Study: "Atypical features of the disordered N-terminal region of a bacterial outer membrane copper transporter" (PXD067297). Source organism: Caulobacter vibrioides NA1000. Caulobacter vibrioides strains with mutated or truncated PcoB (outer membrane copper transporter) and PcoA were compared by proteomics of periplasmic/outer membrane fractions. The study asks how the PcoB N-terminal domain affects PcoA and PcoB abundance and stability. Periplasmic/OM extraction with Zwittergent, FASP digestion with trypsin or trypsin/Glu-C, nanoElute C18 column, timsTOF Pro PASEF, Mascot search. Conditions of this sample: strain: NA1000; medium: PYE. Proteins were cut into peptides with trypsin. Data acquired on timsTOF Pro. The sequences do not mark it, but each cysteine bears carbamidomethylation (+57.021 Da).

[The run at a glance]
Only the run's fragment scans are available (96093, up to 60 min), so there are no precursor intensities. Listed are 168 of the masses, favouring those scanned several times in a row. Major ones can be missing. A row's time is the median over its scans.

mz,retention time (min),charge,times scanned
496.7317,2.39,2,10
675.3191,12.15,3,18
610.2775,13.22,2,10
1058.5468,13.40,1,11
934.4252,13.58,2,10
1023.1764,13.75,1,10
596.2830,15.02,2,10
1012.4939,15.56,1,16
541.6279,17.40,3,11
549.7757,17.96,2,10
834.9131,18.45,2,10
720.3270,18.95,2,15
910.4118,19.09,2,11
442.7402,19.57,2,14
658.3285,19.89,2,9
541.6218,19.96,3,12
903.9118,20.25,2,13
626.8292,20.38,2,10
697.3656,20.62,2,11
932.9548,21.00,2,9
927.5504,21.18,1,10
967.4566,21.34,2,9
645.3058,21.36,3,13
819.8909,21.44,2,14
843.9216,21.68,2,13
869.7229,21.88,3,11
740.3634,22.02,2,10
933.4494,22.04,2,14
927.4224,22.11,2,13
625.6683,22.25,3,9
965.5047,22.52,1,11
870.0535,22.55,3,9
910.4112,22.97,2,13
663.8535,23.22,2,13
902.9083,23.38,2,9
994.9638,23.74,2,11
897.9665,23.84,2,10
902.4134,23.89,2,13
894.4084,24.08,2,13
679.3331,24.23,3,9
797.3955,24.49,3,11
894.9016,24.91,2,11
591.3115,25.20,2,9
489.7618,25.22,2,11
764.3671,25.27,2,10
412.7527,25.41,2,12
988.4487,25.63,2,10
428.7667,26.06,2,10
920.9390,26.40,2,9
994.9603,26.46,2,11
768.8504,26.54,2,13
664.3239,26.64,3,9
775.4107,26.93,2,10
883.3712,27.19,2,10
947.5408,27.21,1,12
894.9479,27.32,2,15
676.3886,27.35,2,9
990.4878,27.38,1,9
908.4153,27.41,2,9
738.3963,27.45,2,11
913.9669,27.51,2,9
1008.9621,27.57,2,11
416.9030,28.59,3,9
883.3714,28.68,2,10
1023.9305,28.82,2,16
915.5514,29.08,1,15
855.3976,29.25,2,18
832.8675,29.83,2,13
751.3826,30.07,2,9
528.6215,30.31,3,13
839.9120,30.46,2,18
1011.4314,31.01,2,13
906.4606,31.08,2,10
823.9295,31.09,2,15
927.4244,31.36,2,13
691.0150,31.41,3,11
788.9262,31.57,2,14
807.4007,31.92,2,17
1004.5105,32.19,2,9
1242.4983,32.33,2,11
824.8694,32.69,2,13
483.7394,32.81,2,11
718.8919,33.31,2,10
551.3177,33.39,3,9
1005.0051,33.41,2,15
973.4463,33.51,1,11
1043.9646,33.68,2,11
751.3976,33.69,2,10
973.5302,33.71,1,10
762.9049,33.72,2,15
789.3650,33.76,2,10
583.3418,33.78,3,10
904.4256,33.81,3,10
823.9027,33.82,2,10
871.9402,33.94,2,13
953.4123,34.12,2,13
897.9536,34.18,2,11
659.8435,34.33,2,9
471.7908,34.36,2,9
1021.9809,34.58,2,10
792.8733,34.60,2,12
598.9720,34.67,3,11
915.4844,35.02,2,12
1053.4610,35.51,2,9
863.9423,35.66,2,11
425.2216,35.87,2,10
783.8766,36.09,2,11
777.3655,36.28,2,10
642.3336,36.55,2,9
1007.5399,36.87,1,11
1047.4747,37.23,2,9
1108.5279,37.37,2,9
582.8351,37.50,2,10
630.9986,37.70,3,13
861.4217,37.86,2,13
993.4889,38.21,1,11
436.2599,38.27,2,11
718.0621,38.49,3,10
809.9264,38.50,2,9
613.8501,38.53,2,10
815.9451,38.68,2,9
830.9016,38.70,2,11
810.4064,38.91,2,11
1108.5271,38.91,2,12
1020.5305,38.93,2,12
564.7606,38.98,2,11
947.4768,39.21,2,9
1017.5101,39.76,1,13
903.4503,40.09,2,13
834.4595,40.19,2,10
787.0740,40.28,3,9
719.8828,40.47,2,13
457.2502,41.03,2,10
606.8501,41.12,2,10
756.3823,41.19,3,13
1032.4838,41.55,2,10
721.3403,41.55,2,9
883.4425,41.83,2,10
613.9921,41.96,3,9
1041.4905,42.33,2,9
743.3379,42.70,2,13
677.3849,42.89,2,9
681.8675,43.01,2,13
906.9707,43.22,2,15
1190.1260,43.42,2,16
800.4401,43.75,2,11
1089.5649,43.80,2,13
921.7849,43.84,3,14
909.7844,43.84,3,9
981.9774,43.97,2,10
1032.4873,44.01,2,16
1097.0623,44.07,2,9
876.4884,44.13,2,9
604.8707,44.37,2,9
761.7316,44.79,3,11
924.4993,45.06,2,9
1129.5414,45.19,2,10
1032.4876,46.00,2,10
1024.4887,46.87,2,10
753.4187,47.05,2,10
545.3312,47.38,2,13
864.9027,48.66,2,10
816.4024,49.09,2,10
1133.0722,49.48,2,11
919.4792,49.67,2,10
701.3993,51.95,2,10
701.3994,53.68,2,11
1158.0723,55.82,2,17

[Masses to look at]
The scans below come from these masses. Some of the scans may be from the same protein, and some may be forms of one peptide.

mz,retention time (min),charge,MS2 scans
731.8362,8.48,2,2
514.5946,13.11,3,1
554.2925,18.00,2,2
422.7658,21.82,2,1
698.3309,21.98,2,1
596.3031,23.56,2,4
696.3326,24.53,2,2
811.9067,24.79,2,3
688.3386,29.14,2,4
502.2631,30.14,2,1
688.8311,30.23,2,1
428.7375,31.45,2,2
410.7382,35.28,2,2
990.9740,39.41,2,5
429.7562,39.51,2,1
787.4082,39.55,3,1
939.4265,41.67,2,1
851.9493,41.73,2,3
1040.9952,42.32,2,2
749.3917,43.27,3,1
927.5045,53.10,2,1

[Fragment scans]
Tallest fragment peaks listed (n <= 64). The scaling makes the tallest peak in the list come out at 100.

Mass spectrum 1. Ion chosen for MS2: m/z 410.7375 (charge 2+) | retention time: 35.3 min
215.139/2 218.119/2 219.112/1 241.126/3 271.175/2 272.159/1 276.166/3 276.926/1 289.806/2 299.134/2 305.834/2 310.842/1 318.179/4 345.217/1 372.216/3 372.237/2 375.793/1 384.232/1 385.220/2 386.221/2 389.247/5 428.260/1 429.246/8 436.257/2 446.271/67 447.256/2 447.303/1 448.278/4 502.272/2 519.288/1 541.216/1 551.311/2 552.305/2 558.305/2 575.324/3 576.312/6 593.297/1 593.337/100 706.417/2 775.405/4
Proposed peptide: GGIFGLTR
Probability: 0.99
Also possible: none
Peak annotations:
LT internal: 215.139
GLT internal: 272.159
y2: 276.166
GIF internal: 318.179
y3-NH3: 372.216
y3: 389.247
y4-H2O: 428.260
y4-NH3: 429.246
y4: 446.271
y5-H2O: 575.324
y5-NH3: 576.312
y5: 593.337
y6: 706.417

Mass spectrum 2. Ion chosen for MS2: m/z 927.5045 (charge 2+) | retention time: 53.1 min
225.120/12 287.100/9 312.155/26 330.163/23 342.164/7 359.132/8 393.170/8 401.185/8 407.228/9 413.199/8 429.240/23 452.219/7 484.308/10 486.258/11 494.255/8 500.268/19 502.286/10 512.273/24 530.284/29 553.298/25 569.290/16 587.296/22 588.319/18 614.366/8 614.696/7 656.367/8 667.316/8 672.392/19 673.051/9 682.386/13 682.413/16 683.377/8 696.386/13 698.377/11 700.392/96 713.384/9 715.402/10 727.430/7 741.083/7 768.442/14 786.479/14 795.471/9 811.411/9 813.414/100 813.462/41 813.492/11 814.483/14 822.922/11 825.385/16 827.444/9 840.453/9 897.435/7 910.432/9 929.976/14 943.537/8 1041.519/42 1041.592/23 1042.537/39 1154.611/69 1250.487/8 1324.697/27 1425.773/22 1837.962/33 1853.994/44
Proposed peptide: VTEVTGLLLDPYFSATK
Probability: 0.90
Also possible: none
Peak annotations:
b3-H2O: 312.155
b3: 330.163
b4: 429.240
a5: 502.286
b5-H2O: 512.273
b5: 530.284
y5: 553.298
b6-H2O: 569.290
b6: 587.296
a7: 672.392
b7-H2O: 682.386
b7: 700.392
y13++: 713.384
b8-H2O: 795.471
y7: 813.414
b8: 813.462
y15++: 827.444
y8-H2O: 910.432
y9: 1041.519
b10: 1041.592
y10: 1154.611
y12: 1324.697
y13: 1425.773
prec: 1853.994

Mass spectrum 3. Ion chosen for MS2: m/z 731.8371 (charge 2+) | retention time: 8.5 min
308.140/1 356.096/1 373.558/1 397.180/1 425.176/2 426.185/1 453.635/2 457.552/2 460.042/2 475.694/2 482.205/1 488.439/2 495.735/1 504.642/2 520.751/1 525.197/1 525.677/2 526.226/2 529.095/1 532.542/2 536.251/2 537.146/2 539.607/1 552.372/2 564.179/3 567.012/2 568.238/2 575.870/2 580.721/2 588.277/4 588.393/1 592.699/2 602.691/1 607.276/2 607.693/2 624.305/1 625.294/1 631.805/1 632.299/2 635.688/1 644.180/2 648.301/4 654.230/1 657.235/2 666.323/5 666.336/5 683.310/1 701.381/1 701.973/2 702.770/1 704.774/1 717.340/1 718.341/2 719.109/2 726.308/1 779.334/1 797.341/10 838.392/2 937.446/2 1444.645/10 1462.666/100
Proposed peptide: AESHTVGDPNGNHK
Probability: 0.90
Also possible: none
Peak annotations:
a4: 397.180
b4: 425.176
b5: 526.226
y11++: 588.277
b6-H2O: 607.276
b6: 625.294
y12++: 631.805
y6: 666.336
b8-H2O: 779.334
b8: 797.341
y8: 838.392
y9: 937.446
prec: 1462.666

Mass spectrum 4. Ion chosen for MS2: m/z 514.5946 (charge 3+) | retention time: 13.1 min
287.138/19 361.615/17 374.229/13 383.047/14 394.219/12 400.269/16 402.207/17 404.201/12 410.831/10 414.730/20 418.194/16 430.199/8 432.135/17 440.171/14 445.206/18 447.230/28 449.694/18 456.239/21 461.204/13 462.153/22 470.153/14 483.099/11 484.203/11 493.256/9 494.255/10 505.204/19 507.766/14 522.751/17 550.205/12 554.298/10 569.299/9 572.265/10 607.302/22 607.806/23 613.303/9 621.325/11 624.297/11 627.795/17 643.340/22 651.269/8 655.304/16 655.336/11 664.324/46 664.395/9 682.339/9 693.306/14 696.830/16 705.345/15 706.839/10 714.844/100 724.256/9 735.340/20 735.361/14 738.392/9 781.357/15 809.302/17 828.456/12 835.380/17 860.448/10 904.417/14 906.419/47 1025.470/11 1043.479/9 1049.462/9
Proposed peptide: LTGGAVHATDATNASR
Probability: 0.90
Also possible: none
Peak annotations:
y8++: 418.194
y4-NH3: 430.199
y9-NH3++: 445.206
y4: 447.230
y12++: 607.302
y12++ M+1: 607.806
y14-H2O++: 655.304
y14++: 664.324
y15++: 714.844
y8: 835.380
y9: 906.419
y10-H2O: 1025.470
y10: 1043.479

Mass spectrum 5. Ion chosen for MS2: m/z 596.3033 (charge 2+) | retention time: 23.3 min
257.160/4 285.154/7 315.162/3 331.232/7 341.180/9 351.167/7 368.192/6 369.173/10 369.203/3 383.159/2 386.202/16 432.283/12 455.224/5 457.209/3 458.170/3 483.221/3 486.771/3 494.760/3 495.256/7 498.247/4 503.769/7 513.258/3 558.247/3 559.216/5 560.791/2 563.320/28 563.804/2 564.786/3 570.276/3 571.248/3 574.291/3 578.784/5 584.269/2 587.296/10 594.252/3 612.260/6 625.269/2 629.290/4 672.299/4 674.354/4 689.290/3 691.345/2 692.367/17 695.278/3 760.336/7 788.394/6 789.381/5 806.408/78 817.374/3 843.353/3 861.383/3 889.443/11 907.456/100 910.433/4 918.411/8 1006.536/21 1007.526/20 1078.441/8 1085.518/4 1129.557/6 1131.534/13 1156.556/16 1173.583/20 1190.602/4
Proposed peptide: ANVTNEMTIAK
Probability: 0.99
Also possible: none
Peak annotations:
a3: 257.160
b3: 285.154
y3: 331.232
b4-H2O: 368.192
b4-NH3: 369.173
b4: 386.202
y4: 432.283
b5-NH3: 483.221
y9-H2O++: 494.760
y9-NH3++: 495.256
y9++: 503.769
y10++: 560.791
y5: 563.320
prec-H2O++: 587.296
b6-NH3: 612.260
b6: 629.290
y6-H2O: 674.354
y6: 692.367
b7: 760.336
y7-H2O: 788.394
y7-NH3: 789.381
y7: 806.408
b8-H2O: 843.353
b8: 861.383
y8-H2O: 889.443
y8: 907.456
y9: 1006.536

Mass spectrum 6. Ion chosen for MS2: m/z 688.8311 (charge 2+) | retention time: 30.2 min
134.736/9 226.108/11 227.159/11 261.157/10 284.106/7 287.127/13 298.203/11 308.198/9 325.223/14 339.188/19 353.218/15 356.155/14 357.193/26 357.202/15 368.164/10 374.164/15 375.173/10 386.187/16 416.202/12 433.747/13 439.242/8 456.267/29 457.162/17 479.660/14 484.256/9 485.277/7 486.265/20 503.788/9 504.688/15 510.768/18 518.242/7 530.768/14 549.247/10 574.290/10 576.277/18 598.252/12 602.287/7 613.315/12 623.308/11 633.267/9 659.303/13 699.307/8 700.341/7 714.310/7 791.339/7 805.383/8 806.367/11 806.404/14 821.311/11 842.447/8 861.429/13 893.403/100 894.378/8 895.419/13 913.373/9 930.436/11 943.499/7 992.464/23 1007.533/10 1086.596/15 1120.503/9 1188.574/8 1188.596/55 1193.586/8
Proposed peptide: MGPVVSETQ(deam)WNK
Probability: 0.85
Also possible: MGPVVSETQWN(deam)K [0.10]
Too few site-determining ions to place the modification firmly.
Peak annotations (best match):
y2: 261.157
GPVV internal: 353.218
a5: 456.267
b5: 484.256
y4: 576.277
y11++: 623.308
y5-H2O: 659.303
b7: 700.341
y6: 806.367
y7: 893.403
b9: 930.436
y8: 992.464
y10: 1188.596

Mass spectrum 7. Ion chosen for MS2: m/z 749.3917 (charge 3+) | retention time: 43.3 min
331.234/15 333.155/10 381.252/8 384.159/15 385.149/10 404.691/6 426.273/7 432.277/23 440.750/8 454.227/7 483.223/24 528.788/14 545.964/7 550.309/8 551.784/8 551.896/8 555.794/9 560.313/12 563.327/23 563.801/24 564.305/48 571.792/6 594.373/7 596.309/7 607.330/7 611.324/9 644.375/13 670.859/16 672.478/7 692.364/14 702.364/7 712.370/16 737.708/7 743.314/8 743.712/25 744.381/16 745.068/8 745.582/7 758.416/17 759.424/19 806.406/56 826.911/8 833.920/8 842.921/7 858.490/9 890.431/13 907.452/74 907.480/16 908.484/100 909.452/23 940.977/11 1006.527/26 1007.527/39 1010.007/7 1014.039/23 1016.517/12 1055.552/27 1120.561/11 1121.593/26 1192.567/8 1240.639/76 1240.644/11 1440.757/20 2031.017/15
Relative to scan 5, the neutral mass is about 1054.56 Da heavier. Shared peaks include scan 5's y3, y4, y5, y6, y7, y8 and y9. Moved by the same mass: scan 5's b4 to 1440.757 (b13 here).
Proposed peptide: GYYVKPTVFANVTNEMTIAK
Probability: 0.99
Also possible: none
Peak annotations:
y3: 331.234
FAN internal: 333.155
b3: 384.159
VKPT internal: 426.273
y4: 432.277
y8++: 454.227
b4: 483.223
y10-H2O++: 551.784
y5: 563.327
b10++: 563.801
y11++: 596.309
b5: 611.324
y6: 692.364
b13-NH3++: 712.370
prec-NH3+++: 743.712
y7: 806.406
b15-NH3++: 833.920
y8-NH3: 890.431
y8: 907.452
b8: 908.484
y9: 1006.527
b9: 1055.552
y10: 1120.561
b11: 1240.639
b13: 1440.757

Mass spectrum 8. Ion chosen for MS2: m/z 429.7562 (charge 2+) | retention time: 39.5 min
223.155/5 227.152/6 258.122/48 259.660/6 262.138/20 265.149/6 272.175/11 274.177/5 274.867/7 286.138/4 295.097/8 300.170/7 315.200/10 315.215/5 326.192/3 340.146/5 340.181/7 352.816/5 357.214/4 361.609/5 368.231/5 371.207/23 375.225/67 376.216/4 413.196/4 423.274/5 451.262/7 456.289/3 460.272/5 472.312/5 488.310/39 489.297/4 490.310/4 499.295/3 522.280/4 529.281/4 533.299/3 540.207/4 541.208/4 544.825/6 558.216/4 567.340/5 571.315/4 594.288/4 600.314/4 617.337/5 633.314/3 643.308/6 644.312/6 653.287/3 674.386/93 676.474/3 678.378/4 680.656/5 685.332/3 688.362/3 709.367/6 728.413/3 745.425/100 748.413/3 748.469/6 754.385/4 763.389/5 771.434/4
Proposed peptide: IAWILDK
Probability: 0.99
Also possible: none
Peak annotations:
AW internal: 258.122
y2: 262.138
WI-CO internal: 272.175
WI internal: 300.170
y3-H2O: 357.214
b3: 371.207
y3: 375.225
y4: 488.310
y5: 674.386
y6: 745.425

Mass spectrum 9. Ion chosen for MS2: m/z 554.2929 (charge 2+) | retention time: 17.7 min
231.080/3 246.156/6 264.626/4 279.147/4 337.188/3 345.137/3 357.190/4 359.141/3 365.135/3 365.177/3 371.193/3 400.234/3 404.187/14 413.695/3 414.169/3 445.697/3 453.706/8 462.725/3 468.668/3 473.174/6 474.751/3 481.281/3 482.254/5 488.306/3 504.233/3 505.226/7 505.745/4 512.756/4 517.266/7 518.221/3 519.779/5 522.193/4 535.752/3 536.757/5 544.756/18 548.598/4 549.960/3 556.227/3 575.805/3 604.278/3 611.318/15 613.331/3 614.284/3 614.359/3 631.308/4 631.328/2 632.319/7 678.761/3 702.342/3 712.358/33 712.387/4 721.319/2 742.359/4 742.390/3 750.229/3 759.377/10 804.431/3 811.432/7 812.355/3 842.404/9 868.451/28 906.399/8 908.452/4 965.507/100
Proposed peptide: AAPGVTTTYAR
Probability: 0.99
Also possible: none
Peak annotations:
y2: 246.156
b4-H2O: 279.147
y5: 611.318
y6: 712.358
y7: 811.432
y8: 868.451
y9: 965.507

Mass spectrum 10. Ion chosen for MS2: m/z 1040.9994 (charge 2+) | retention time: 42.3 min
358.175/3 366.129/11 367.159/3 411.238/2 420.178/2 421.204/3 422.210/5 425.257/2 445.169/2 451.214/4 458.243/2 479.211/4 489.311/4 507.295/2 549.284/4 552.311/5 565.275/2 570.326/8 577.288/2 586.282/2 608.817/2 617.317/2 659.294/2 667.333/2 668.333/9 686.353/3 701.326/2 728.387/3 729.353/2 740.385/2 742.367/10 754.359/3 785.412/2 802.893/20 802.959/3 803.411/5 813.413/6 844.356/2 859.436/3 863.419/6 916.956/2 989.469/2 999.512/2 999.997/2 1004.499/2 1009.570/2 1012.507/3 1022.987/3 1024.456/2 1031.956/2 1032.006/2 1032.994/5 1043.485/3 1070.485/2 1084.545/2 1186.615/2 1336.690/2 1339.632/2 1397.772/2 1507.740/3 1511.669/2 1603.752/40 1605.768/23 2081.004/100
Proposed peptide: AGQVTLN(deam)GAGPDLM(ox)APFGGYK
Probability: 0.55
Also possible: none
Peak annotations:
b6-H2O: 552.311
b6: 570.326
b7-H2O: 667.333
y6: 668.333
b8: 742.367
a9: 785.412
b9: 813.413
y17++: 863.419
y9: 999.512
prec-H2O++: 1032.006
y13: 1339.632
y15: 1511.669
prec: 2081.004

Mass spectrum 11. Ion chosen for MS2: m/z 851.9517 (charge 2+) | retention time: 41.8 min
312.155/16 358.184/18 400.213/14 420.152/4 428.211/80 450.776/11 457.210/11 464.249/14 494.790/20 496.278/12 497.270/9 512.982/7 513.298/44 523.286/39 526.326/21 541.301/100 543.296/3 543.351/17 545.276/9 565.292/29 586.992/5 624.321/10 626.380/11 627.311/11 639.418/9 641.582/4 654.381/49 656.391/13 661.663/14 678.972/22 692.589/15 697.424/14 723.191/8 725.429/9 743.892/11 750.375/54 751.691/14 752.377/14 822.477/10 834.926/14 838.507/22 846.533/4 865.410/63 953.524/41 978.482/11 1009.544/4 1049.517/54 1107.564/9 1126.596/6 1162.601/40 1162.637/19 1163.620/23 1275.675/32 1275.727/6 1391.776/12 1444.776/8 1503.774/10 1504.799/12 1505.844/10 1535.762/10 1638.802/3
Proposed peptide: AQDLILALDQGTTSTR
Probability: 0.99
Also possible: none
Peak annotations:
b4: 428.211
y4: 464.249
a5: 513.298
b5-H2O: 523.286
b5: 541.301
y5: 565.292
b6: 654.381
a7: 697.424
b7: 725.429
y14-NH3++: 743.892
y7: 750.375
b8: 838.507
y8: 865.410
b9: 953.524
y9: 978.482
y10: 1049.517
y11: 1162.601
y12: 1275.675
y14: 1503.774

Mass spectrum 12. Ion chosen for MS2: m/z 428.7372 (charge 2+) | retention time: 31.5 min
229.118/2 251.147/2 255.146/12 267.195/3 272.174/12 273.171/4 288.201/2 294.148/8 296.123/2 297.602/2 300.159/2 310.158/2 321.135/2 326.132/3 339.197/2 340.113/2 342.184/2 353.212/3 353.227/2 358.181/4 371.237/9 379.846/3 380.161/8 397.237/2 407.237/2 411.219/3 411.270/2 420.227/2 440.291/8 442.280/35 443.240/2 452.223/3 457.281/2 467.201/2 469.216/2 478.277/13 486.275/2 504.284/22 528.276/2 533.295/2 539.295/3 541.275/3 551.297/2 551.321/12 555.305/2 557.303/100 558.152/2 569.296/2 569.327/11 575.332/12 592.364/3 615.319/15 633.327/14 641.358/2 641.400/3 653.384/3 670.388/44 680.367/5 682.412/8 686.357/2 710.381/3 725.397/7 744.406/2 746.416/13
Proposed peptide: WLDAVPR
Probability: 0.99
Also possible: none
Peak annotations:
LD internal: 229.118
y2-NH3: 255.146
y2: 272.174
y3-H2O: 353.227
y3: 371.237
prec-NH3++: 420.227
y4: 442.280
y5-H2O: 539.295
y5: 557.303
y6: 670.388

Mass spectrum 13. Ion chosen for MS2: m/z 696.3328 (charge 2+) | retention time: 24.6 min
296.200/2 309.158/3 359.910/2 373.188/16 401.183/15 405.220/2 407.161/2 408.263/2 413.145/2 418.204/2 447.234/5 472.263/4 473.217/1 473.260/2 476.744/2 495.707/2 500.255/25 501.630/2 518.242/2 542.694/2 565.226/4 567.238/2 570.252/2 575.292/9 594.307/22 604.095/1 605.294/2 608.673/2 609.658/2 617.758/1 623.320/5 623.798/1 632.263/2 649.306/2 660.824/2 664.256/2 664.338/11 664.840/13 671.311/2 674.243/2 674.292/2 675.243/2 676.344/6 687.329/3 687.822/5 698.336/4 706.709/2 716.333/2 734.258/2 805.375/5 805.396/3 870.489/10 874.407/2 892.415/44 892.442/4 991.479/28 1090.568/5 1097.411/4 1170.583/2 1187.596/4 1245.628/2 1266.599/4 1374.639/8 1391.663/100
Proposed peptide: M(ox)GPVVSETQWNK
Probability: 0.99
Also possible: none
Peak annotations:
a4: 373.188
b4: 401.183
y3: 447.234
b5: 500.255
y4: 575.292
y10++: 594.307
prec-CH4SO++: 664.338
prec-CH4SO++ M+1: 664.840
y5: 676.344
prec-H2O++: 687.329
prec-NH3++: 687.822
b7: 716.333
y6: 805.375
y7-H2O: 874.407
y7: 892.415
y8: 991.479
y9: 1090.568
y10-NH3: 1170.583
y10: 1187.596
prec: 1391.663

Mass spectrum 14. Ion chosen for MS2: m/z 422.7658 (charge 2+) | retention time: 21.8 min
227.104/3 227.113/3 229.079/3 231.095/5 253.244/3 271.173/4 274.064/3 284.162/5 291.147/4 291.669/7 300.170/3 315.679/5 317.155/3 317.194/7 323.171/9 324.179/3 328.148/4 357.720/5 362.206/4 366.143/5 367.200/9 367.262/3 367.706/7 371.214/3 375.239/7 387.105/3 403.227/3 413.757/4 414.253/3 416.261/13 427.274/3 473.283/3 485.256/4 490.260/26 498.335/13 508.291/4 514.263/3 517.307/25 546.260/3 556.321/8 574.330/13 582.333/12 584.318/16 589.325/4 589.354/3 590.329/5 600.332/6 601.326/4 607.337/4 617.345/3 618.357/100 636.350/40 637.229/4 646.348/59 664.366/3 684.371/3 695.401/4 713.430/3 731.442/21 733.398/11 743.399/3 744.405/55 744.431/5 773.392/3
Proposed peptide: LLTTVAAR
Probability: 0.99
Also possible: none
Peak annotations:
y3-NH3: 300.170
y3: 317.194
prec-H2O++: 413.757
prec-NH3++: 414.253
y4: 416.261
y5: 517.307
y6-NH3: 601.326
y6: 618.357
y7-H2O: 713.430
y7: 731.442

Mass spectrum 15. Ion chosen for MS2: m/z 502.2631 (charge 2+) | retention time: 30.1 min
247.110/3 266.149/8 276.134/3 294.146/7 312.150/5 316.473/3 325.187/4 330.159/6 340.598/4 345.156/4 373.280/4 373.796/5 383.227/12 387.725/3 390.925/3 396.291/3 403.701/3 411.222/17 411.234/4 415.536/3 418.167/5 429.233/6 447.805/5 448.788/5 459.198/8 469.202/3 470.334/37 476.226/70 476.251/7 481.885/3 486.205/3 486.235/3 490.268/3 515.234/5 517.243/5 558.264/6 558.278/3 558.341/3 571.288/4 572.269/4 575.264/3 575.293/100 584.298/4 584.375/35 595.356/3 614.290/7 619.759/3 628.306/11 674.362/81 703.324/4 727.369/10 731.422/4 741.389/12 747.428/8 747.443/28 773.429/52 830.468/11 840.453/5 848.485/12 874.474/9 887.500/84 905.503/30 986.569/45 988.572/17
Proposed peptide: ETVVVWDR
Probability: 0.99
Also possible: none
Peak annotations:
b4-H2O: 411.222
b4: 429.233
y3-NH3: 459.198
y3: 476.226
y4-NH3: 558.264
y4: 575.293
y5: 674.362
y6: 773.429
y7: 874.474
Probable co-eluting peptide: VGTYNPLLK (2+, m/z 502.79): y3 373.280, y4 470.334, y5 584.375, y6 747.443, y7 848.485, y8 905.503

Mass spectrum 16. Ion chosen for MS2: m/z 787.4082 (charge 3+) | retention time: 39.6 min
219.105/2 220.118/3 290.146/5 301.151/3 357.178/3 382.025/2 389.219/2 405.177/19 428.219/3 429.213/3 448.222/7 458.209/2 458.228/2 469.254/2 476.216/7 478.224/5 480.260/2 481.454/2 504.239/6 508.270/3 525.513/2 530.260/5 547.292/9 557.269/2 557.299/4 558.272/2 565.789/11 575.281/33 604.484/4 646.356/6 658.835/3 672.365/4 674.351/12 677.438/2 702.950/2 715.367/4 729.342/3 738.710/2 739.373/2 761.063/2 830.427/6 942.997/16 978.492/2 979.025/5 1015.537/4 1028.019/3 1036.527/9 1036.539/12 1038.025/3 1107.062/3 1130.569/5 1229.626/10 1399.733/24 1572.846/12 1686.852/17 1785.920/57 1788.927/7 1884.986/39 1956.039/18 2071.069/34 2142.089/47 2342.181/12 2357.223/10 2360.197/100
Proposed peptide: FAADAVVDTAGIVNGKPGEIVCR at M+1
Probability: 0.90
Also possible: none
Peak annotations:
b3: 290.146
b4: 405.177
a5: 448.222
b5-H2O: 458.209
b5: 476.216
y9++: 508.270
b6-H2O: 557.269
b6-H2O M+1: 558.272
b6: 575.281
a7: 646.356
b7: 674.351
y7: 830.427
y9: 1015.537

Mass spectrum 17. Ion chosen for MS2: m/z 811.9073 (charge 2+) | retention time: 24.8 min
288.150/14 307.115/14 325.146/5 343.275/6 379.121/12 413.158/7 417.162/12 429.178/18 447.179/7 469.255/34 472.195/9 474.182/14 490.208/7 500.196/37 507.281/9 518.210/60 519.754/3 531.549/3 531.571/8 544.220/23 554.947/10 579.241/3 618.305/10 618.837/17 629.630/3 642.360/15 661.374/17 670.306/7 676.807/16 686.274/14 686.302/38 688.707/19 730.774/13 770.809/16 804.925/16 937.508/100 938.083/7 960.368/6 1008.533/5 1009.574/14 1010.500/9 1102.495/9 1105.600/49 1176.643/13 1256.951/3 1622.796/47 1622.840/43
Proposed peptide: TETDAPAPPTPVEAAR
Probability: 0.90
Also possible: none
Peak annotations:
ETDA internal: 417.162
b4: 447.179
y9++: 469.255
b5-H2O: 500.196
b5: 518.210
y6: 642.360
b7: 686.302
y9: 937.508
y10: 1008.533
y11: 1105.600
y12: 1176.643
prec: 1622.796

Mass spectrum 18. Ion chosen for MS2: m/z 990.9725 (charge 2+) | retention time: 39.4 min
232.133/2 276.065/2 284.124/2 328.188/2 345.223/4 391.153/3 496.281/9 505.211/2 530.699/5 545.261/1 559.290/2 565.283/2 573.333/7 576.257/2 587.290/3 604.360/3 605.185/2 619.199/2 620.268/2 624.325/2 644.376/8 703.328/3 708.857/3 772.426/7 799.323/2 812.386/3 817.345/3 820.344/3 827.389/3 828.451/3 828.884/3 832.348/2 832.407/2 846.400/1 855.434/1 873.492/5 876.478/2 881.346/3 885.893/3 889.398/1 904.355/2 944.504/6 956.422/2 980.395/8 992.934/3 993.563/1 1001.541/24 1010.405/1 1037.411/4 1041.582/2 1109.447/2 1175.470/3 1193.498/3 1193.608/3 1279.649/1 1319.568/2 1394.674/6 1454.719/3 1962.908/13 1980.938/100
Proposed peptide: VLDCVDDYGATQADILGR
Probability: 0.99
Also possible: none
Peak annotations:
b3: 328.188
y3: 345.223
a5: 559.290
y5: 573.333
b5: 587.290
y6: 644.376
y7: 772.426
b7-H2O: 799.323
b7: 817.345
y15++: 827.389
y8: 873.492
y9: 944.504
b8: 980.395
y10: 1001.541
b9: 1037.411
y12: 1279.649
b12-H2O: 1319.568
y13: 1394.674
prec: 1980.938

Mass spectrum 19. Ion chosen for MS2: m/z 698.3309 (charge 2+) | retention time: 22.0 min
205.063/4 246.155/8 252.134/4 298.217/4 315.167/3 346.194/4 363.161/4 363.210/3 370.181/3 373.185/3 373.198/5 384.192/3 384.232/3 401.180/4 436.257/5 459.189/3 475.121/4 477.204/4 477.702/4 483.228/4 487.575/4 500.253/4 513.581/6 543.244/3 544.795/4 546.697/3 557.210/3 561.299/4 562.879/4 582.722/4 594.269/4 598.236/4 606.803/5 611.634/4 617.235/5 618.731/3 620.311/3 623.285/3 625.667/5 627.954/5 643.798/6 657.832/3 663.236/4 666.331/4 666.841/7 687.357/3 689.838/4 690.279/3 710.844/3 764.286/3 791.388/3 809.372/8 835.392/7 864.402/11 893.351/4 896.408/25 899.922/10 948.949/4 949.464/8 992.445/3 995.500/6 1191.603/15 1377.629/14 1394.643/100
Proposed peptide: M(ox)GPVVSETQW(kyn)NK
Probability: 0.30
Also possible: none
Peak annotations:
b2: 205.063
b4: 401.180
b5-CH4SO: 436.257
b5: 500.253
prec-CH4SO++: 666.331
y6: 809.372
y7: 896.408
y10: 1191.603

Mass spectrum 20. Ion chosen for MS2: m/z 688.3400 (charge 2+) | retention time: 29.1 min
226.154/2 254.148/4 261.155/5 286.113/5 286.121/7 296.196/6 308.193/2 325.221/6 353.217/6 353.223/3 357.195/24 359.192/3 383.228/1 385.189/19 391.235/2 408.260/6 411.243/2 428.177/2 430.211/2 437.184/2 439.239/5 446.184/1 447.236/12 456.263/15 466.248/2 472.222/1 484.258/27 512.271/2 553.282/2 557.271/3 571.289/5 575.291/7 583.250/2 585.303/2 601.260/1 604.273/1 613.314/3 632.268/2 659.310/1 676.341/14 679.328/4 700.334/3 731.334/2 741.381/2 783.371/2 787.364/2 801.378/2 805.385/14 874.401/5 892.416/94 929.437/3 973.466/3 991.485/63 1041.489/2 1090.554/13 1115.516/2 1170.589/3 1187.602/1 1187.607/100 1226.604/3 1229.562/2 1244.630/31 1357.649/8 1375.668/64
Against scan 6, this peptide measures about 0.98 Da lighter. Shared peaks include that scan's b5, b7 and y2. Shifted by that mass: that scan's b9 to 929.437, y4 to 575.291, y6 to 805.385, y7 to 892.416, y8 to 991.485.
Proposed peptide: MGPVVSETQWNK
Probability: 0.99
Also possible: none
Peak annotations:
GPV internal: 254.148
y2: 261.155
b3: 286.121
PVV internal: 296.196
GPVV internal: 353.217
a4: 357.195
PVVS internal: 383.228
b4: 385.189
y3-NH3: 430.211
SETQ internal: 446.184
y3: 447.236
a5: 456.263
b5-H2O: 466.248
b5: 484.258
PVVSE internal: 512.271
b6-H2O: 553.282
b6: 571.289
y4: 575.291
y10-H2O++: 585.303
y5-NH3: 659.310
y5: 676.341
prec-H2O++: 679.328
b7: 700.334
b8-H2O: 783.371
y6-H2O: 787.364
b8: 801.378
y6: 805.385
y7-H2O: 874.401
y7: 892.416
b9: 929.437
y8-H2O: 973.466
y8: 991.485
y9: 1090.554
b10: 1115.516
y10-NH3: 1170.589
y10: 1187.607
y11-H2O: 1226.604
b11: 1229.562
y11: 1244.630
prec: 1375.668

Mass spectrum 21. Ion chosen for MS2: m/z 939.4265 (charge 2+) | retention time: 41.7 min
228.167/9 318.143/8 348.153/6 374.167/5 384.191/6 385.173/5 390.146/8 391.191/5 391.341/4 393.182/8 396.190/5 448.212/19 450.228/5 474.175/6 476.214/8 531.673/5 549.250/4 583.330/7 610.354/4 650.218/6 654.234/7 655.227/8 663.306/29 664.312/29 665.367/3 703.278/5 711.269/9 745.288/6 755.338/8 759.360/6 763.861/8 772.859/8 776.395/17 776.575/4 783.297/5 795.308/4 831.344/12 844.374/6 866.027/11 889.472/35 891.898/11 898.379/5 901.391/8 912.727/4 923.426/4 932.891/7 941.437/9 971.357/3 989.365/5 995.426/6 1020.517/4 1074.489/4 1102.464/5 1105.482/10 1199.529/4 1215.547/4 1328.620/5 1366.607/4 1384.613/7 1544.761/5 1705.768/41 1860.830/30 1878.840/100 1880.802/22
Proposed peptide: ATYGTGCFMLINTGTDR
Probability: 0.99
Also possible: none
Peak annotations:
b3-H2O: 318.143
y3-NH3: 374.167
y3: 391.191
b4: 393.182
y4: 448.212
b5-H2O: 476.214
y6: 663.306
y11++: 664.312
b7: 711.269
y7-NH3: 759.360
y7: 776.395
y15-H2O++: 844.374
y8: 889.472
b9-H2O: 971.357
y9: 1020.517
b10: 1102.464
b11: 1215.547
y12-H2O: 1366.607
y12: 1384.613
y15: 1705.768

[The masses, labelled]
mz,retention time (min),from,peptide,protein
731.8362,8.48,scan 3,AESHTVGDPNGNHK,Aldehyde dehydrogenase (A0A0H3C6U9)
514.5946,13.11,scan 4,LTGGAVHATDATNASR,glpK
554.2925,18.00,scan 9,AAPGVTTTYAR,Periplasmic multidrug efflux lipoprotein (A0A0H3CCK1)
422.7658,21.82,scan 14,LLTTVAAR,glpK
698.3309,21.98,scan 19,M(ox)GPVVSETQW(kyn)NK (only a guess),"Aldehyde dehydrogenase (A0A0H3C6U9), if the peptide is right"
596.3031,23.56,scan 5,ANVTNEMTIAK,Aldehyde dehydrogenase (A0A0H3C6U9)
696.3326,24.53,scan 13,M(ox)GPVVSETQWNK,Aldehyde dehydrogenase (A0A0H3C6U9)
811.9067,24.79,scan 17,TETDAPAPPTPVEAAR,Periplasmic multidrug efflux lipoprotein (A0A0H3CCK1)
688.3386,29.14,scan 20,MGPVVSETQWNK,Aldehyde dehydrogenase (A0A0H3C6U9)
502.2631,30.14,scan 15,ETVVVWDR,glpK
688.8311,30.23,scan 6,MGPVVSETQ(deam)WNK (site uncertain),Aldehyde dehydrogenase (A0A0H3C6U9)
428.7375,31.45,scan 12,WLDAVPR,glpK
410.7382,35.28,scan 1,GGIFGLTR,glpK
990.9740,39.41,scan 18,VLDCVDDYGATQADILGR,glpK
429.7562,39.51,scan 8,IAWILDK,glpK
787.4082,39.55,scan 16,FAADAVVDTAGIVNGKPGEIVCR at M+1,chvT
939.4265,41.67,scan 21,ATYGTGCFMLINTGTDR,glpK
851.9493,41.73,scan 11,AQDLILALDQGTTSTR,glpK
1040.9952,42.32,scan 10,AGQVTLN(deam)GAGPDLM(ox)APFGGYK (uncertain),"Aldehyde dehydrogenase (A0A0H3C6U9), if the peptide is right"
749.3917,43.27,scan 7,GYYVKPTVFANVTNEMTIAK,Aldehyde dehydrogenase (A0A0H3C6U9)
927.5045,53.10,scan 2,VTEVTGLLLDPYFSATK,glpK

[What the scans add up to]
- Scans 1, 2, 4, 8, 11, 12, 14, 15, 18 and 21: 10 peptides of Glycerol kinase (glpK, A0A0H3C917). These scans cover residues 2-17, 83-90, 123-146, 172-187, 216-233, 261-277, 284-291, 360-367 and 487-493 of its 496 residues.
- Scans 3, 5, 6, 7, 13 and 20: 4 peptides of Aldehyde dehydrogenase (CCNA_00424, A0A0H3C6U9). These scans cover residues 303-328 and 357-376 of its 479 residues. Scans 10 and 19 may belong here too.
- Scans 9 and 17: 2 peptides of Periplasmic multidrug efflux lipoprotein (CCNA_03218, A0A0H3CCK1). These scans cover residues 29-44 and 274-284 of its 358 residues.